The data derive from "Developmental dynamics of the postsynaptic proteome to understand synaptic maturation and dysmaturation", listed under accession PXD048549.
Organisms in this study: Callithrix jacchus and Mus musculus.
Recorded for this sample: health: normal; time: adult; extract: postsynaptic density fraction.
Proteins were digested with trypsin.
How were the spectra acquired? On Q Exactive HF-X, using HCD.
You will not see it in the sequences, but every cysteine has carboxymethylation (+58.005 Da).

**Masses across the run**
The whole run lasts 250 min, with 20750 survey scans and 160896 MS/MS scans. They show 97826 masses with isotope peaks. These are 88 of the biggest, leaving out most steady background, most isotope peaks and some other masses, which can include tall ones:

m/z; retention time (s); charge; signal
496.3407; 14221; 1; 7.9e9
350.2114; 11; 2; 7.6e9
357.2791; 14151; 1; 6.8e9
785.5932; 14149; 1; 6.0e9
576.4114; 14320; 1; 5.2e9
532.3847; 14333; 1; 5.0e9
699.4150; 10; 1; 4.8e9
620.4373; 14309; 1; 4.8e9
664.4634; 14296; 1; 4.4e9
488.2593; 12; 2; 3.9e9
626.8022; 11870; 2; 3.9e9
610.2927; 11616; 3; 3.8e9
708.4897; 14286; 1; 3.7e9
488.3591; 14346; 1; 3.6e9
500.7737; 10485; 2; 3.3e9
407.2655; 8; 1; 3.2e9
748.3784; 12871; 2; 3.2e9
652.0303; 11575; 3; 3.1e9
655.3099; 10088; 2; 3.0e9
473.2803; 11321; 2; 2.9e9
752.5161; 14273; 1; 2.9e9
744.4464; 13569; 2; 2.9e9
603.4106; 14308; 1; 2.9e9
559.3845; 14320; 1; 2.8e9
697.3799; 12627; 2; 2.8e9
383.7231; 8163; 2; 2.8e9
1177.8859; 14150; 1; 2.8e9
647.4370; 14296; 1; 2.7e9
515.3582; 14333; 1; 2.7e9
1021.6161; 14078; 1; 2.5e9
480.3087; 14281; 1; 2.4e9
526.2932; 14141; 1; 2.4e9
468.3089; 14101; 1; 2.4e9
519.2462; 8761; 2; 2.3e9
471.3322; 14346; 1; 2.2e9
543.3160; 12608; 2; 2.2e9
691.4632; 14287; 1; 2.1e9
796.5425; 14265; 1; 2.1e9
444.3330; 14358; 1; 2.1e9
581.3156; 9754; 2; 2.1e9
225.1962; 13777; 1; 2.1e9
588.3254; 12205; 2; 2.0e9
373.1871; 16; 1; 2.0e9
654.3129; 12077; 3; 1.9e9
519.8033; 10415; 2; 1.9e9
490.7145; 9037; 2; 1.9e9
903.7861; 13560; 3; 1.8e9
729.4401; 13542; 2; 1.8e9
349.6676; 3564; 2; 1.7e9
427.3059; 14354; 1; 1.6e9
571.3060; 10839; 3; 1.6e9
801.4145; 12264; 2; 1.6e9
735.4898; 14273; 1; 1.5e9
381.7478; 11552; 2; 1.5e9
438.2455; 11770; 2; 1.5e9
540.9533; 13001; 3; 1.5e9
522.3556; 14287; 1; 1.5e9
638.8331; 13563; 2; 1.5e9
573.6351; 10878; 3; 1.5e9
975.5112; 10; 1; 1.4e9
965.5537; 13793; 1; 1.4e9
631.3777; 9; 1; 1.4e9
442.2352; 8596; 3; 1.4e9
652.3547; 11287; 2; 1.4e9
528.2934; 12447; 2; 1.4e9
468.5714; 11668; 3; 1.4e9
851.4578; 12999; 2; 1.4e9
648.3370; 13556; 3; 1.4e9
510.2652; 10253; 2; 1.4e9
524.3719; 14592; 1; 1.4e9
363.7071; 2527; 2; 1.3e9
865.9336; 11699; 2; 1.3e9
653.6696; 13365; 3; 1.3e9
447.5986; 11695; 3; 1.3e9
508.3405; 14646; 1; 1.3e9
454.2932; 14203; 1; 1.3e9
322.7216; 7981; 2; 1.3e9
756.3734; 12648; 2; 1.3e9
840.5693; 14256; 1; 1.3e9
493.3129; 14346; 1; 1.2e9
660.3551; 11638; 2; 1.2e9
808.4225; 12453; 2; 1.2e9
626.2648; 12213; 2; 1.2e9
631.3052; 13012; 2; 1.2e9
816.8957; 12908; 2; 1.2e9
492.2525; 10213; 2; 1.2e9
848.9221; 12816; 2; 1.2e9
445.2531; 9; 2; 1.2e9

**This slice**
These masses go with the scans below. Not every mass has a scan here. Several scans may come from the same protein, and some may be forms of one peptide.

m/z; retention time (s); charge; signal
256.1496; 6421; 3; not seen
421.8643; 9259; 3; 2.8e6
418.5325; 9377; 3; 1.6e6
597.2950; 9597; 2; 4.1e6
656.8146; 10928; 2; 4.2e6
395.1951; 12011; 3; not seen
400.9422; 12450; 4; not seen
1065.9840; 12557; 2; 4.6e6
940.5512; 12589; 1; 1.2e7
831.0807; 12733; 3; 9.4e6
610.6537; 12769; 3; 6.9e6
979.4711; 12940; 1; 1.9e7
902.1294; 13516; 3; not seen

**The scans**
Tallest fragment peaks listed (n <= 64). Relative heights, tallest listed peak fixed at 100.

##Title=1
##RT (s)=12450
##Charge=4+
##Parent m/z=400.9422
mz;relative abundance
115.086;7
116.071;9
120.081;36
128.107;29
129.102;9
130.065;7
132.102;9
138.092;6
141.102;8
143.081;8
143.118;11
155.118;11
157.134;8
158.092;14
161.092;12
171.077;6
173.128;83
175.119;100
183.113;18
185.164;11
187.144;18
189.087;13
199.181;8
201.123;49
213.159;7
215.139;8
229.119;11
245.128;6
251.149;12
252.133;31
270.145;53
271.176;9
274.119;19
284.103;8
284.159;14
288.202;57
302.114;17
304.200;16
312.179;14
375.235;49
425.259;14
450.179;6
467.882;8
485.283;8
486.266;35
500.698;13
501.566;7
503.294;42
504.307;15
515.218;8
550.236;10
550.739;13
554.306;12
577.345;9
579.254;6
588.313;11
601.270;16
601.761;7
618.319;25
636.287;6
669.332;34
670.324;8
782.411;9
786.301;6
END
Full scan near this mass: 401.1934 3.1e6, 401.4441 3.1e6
Interpretation: unknown

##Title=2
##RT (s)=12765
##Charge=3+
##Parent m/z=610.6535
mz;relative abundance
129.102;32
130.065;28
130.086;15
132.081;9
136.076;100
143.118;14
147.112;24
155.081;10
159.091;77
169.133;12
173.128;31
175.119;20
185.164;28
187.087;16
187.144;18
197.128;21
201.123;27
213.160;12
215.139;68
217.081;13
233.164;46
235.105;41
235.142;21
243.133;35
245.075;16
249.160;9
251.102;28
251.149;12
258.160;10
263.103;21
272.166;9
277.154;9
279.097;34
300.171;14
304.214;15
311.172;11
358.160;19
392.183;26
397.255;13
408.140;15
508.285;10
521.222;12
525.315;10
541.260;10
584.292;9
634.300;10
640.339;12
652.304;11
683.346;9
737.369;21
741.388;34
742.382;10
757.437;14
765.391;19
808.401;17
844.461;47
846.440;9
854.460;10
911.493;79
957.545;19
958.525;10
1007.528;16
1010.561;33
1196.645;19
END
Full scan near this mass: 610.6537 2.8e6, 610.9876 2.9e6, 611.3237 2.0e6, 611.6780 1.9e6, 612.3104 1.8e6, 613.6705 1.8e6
Interpretation: LEDYLWVGLTDQHIK
P(correct): 0.99
From: Acetyl-CoA acyltransferase 2 (ACAA2, A0A5F4WHR9)
Fragment assignments: 136.076 Imm-Y, 911.493 y8, 159.091 Imm-W, 215.139 a2, 243.133 b2, 279.097 int. DY, 741.388 y6, 1010.561 y9, 129.102 y1-H2O, 251.102 int. DY-CO, 392.183 int. DYL, 147.112 y1, 358.160 b3, 1196.645 y10, 245.075 int. ED, 408.140 int. EDY, 130.086 y1-NH3, 300.171 int. LW, 217.081 int. TD, 397.255 y3, 251.149 int. HI, 521.222 b4, 640.339 y5, 634.300 b5, 525.315 y4, 508.285 y4-NH3, 277.154 int. YL, 249.160 int. YL-CO

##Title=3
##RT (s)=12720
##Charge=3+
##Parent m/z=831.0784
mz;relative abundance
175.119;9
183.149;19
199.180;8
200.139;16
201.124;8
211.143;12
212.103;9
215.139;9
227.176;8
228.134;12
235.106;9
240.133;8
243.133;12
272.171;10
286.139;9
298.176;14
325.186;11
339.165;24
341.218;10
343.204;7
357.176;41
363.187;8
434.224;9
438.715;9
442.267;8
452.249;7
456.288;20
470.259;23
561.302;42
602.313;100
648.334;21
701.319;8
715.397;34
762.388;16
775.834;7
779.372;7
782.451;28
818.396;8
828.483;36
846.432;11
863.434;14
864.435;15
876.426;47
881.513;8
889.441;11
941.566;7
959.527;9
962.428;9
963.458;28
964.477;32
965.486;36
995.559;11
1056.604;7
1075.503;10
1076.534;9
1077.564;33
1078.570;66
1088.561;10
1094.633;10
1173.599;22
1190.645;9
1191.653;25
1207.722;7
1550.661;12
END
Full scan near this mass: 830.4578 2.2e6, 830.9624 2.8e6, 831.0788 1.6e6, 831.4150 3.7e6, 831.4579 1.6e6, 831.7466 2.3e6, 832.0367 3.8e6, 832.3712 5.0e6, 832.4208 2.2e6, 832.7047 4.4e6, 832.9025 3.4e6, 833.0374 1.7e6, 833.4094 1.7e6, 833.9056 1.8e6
Interpretation: AKPYEGSILEADCDILIPAASEK
P(correct): 0.99
From: Glutamate dehydrogenase 1, mitochondrial (GLUD1, U3C0I9)
Fragment assignments: 602.313 y6, 828.483 y8, 715.397 y7, 200.139 b2, 1550.661 b14, 846.432 b8, 1088.561 b10, 434.224 y4, 363.187 y3, 240.133 int. PAA, 775.834 b14++, 941.566 y9
Likely co-fragmented peptide: ELNLILTTGGTGFAPR/2 at m/z 830.46, with 175.119 y1, 243.133 b2, 272.171 y2, 357.176 b3, 470.259 b4, 762.388 y8, 863.434 y9, 964.477 y10, 1077.564 y11, 1190.645 y12

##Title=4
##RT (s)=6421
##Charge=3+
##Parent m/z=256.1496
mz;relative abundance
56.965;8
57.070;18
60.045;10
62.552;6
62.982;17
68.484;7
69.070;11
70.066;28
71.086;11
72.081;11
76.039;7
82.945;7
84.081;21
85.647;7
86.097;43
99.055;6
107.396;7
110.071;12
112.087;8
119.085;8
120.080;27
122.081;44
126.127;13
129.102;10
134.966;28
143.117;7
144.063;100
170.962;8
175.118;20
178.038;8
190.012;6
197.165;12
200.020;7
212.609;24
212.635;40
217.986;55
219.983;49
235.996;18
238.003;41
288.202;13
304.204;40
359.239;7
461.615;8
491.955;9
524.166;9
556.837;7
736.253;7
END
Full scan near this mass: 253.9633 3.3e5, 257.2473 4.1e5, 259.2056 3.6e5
Interpretation: none found

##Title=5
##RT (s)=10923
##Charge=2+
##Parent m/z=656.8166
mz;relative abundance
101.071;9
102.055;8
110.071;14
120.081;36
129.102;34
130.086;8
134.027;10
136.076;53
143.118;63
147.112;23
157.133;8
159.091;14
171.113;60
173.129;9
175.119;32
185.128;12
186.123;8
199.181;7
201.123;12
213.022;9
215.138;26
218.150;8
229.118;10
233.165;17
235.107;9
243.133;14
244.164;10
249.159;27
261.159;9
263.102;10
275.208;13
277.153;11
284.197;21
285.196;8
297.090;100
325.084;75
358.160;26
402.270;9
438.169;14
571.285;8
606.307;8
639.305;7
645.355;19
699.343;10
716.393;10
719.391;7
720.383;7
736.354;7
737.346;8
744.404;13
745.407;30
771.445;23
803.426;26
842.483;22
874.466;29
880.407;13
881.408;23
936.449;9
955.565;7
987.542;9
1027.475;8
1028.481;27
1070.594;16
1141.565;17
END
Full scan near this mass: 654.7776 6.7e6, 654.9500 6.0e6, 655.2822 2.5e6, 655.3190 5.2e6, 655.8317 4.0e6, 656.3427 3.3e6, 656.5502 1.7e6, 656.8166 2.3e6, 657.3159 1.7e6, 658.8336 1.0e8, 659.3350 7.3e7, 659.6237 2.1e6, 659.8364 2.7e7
Interpretation: CYIASAGADALAK isolated at M+1
P(correct): 0.99
From: Striatin (STRN, F7GIV2)
Fragment assignments: 297.090 a2, 325.084 b2, 136.076 Imm-Y, 129.102 y1-H2O, 874.466 y10, 803.426 y9, 147.112 y1, 645.355 y7, 438.169 b3, 201.123 y2-NH3, 716.393 y8, 134.027 a1, 402.270 y4, 987.542 y11, 130.086 y1-NH3, 218.150 y2

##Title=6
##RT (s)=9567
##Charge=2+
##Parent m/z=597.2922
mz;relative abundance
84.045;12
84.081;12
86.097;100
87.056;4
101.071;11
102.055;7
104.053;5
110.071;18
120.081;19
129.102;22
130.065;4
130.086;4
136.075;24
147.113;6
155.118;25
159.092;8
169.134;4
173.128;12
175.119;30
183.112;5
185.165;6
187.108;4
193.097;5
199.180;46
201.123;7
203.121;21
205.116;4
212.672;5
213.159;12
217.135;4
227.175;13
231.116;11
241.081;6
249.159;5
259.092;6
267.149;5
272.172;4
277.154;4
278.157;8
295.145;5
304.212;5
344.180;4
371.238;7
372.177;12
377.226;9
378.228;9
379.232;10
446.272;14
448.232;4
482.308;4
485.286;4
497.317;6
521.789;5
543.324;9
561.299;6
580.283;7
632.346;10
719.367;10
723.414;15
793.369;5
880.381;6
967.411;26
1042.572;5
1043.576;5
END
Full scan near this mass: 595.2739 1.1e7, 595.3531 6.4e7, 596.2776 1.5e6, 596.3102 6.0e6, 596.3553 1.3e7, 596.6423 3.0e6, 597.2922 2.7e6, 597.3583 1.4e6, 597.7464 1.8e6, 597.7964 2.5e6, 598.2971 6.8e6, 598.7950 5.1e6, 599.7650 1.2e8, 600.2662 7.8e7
Interpretation: LLSCSADGTLR
P(correct): 0.60
Could also be: LLSCSADGTIR (prob. 0.30)
From: Striatin (STRN, F7GIV2) (or a close relative)
Fragment assignments, taking the likeliest candidate: 86.097 Imm-L/I, 199.180 a2, 175.119 y1, 967.411 y9, 446.272 y4, 227.175 b2, 719.367 y7, 371.238 y3-H2O, 880.381 y8, 561.299 y5

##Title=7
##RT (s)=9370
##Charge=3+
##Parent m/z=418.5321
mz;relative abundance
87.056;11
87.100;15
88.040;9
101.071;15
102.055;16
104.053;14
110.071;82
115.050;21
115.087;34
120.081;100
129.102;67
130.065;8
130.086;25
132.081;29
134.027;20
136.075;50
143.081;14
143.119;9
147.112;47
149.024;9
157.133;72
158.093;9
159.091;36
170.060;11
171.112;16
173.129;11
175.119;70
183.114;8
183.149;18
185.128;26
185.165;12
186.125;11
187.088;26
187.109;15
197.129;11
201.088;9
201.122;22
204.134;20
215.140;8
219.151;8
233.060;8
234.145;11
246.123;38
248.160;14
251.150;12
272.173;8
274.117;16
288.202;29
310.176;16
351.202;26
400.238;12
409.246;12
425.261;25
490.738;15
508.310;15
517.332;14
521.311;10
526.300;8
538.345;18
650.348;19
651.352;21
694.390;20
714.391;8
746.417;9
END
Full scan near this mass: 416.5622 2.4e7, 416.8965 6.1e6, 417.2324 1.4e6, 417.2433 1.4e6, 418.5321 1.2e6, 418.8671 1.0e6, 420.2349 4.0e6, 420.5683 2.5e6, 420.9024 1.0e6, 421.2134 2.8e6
Interpretation: SWCSGHLHLR
P(correct): 0.99
From: Patatin-like phospholipase domain-containing protein 6 (Pnpla6, Q3TRM4, Mus musculus)
Fragment assignments: 110.071 Imm-H, 175.119 y1, 246.123 a2, 159.091 Imm-W, 288.202 y2, 425.261 y3, 538.345 y4, 274.117 b2, 490.738 y8++, 158.093 y1-NH3

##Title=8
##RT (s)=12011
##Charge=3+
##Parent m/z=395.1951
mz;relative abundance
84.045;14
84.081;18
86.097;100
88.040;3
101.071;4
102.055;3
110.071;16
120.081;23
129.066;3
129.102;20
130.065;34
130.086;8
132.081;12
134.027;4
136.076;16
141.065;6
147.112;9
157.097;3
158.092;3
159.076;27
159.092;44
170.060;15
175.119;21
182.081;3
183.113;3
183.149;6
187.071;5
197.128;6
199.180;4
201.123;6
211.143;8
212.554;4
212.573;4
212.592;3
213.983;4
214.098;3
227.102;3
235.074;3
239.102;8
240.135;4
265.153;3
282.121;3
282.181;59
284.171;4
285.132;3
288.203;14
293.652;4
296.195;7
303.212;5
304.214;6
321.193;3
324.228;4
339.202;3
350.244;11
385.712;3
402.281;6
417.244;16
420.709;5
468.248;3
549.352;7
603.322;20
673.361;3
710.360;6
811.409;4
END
Interpretation: WWTCFVKR
P(correct): 0.99
From: Actin-related protein 2/3 complex subunit 3 (Arpc3, Q9JM76, Mus musculus)
Fragment assignments: 159.092 Imm-W, 120.081 Imm-F, 175.119 y1, 84.081 Imm-K-NH3, 549.352 y4, 402.281 y3, 710.360 y5, 303.212 y2, 811.409 y6, 158.092 y1-NH3

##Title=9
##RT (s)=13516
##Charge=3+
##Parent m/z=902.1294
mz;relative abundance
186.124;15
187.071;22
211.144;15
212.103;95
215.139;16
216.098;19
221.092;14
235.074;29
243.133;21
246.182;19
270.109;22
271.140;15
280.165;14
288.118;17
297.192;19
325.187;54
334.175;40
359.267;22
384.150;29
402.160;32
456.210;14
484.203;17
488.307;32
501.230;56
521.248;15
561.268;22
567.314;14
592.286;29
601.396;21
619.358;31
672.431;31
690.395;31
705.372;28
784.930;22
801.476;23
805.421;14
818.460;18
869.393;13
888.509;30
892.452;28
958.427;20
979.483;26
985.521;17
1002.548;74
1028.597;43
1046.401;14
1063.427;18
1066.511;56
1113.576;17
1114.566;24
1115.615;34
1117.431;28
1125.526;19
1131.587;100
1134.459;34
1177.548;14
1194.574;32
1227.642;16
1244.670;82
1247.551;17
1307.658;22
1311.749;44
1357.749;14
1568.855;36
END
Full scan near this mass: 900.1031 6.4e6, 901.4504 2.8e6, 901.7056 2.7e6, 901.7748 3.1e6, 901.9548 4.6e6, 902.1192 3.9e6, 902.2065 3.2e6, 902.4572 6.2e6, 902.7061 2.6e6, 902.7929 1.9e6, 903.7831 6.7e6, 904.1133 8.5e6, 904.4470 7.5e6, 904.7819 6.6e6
Interpretation: VSPETVDSVIVGN(deam)VLQSSSDAPYLAR
P(correct): 0.65
Could also be: VSPETVDSVIVGNVLQSSSDAPYLAR isolated at M+1 (prob. 0.25)
From: Acetyl-CoA acyltransferase 2 (ACAA2, A0A5F4WHR9)
Fragment assignments, taking the likeliest candidate: 1066.511 y10, 1194.574 y11, 690.395 y6, 619.358 y5, 892.452 y8, 979.483 y9, 1307.658 y12, 1177.548 y11-NH3, 805.421 y7

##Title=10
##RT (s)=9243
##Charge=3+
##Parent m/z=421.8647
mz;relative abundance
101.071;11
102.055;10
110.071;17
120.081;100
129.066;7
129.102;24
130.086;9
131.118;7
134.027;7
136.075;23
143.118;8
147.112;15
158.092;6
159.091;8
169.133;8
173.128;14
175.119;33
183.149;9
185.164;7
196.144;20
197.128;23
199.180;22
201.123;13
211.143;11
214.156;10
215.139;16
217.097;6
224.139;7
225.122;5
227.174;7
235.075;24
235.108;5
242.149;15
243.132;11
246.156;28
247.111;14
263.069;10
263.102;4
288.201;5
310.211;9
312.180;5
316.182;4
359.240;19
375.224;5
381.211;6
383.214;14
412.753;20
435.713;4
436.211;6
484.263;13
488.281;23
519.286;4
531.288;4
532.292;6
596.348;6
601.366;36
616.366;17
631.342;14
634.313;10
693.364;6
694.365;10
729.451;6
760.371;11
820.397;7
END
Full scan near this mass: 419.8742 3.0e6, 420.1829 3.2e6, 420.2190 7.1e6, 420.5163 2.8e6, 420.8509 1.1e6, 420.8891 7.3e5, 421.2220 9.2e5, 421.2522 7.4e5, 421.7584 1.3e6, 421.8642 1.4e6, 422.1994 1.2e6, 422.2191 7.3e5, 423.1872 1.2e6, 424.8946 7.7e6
Interpretation: TCIQEFTAHR
P(correct): 0.99
From: Striatin (STRN, F7GIV2)
Fragment assignments: 120.081 Imm-F, 175.119 y1, 235.075 a2, 110.071 Imm-H, 631.342 y5, 383.214 y3, 484.263 y4, 101.071 Imm-Q, 760.371 y6, 263.069 b2, 102.055 Imm-E, 158.092 y1-NH3, 436.211 y7-NH3++, 312.180 y2, 435.713 y7-H2O++

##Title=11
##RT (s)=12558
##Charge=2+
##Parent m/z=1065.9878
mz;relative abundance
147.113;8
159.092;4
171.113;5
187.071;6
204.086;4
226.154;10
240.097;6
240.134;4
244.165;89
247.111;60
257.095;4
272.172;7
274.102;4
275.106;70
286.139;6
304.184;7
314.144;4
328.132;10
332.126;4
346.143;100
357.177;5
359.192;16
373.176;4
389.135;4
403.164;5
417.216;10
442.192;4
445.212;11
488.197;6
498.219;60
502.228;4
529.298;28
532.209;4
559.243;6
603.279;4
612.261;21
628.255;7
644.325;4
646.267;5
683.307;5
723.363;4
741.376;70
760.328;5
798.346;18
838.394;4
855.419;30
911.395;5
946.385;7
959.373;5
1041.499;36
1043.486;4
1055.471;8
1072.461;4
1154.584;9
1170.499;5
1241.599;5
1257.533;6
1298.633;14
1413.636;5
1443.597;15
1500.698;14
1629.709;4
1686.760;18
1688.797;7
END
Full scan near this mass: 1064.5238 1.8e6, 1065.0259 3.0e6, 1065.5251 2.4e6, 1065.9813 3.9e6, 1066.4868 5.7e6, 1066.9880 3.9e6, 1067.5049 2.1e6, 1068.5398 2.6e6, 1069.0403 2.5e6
Interpretation: CIAVGESDGSIWNPDGIDPK
P(correct): 0.99
From: Glutamate dehydrogenase 1, mitochondrial (GLUD1, U3C0I9)
Fragment assignments: 346.143 b3, 244.165 y2, 741.376 y7, 275.106 b2, 498.219 int. PDGID, 247.111 a2, 1041.499 y9, 855.419 y8, 529.298 y5, 1686.760 y16, 359.192 y3, 1298.633 y12, 1500.698 y14, 445.212 b4, 226.154 y2-H2O, 417.216 a4, 328.132 b3-H2O, 1154.584 y10, 147.113 y1, 187.071 int. GE, 286.139 int. VGE, 171.113 int. AV, 959.373 b10-H2O, 357.177 int. AVGE, 159.092 Imm-W, 1072.461 b11-H2O, 274.102 int. GES, 723.363 y7-H2O, 502.228 b5, 644.325 y6, 838.394 y8-NH3, 257.095 b2-H2O

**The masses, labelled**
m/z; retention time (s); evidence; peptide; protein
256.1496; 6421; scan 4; unknown; -
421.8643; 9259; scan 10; TCIQEFTAHR; STRN
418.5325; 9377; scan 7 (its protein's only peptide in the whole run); SWCSGHLHLR; Pnpla6 (rests on one peptide)
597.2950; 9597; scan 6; LLSCSADGTLR (I or L uncertain); STRN (or a close relative)
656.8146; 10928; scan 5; CYIASAGADALAK isolated at M+1; STRN
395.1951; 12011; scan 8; WWTCFVKR; Arpc3
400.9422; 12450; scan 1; unknown; -
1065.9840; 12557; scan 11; CIAVGESDGSIWNPDGIDPK; GLUD1
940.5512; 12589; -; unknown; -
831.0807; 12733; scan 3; AKPYEGSILEADCDILIPAASEK; GLUD1
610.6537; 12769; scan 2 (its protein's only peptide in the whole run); LEDYLWVGLTDQHIK; ACAA2 (rests on one peptide)
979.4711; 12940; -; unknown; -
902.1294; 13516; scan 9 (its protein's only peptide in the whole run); VSPETVDSVIVGN(deam)VLQSSSDAPYLAR (uncertain); ACAA2 (rests on one peptide)

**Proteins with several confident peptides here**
- Scans 2 and 9: 2 peptides of Acetyl-CoA acyltransferase 2 (ACAA2, A0A5F4WHR9). These scans cover residues 46-71 and 144-158 of its 469 residues.
- Scans 3 and 11: 2 peptides of Glutamate dehydrogenase 1, mitochondrial (GLUD1, U3C0I9). These scans cover residues 327-346 and 364-386 of its 558 residues.
- Scans 5, 6 and 10: 3 peptides of Striatin (STRN, F7GIV2). These scans cover residues 584-594, 739-748 and 765-777 of its 780 residues. 1 of the peptides could also come from a close relative.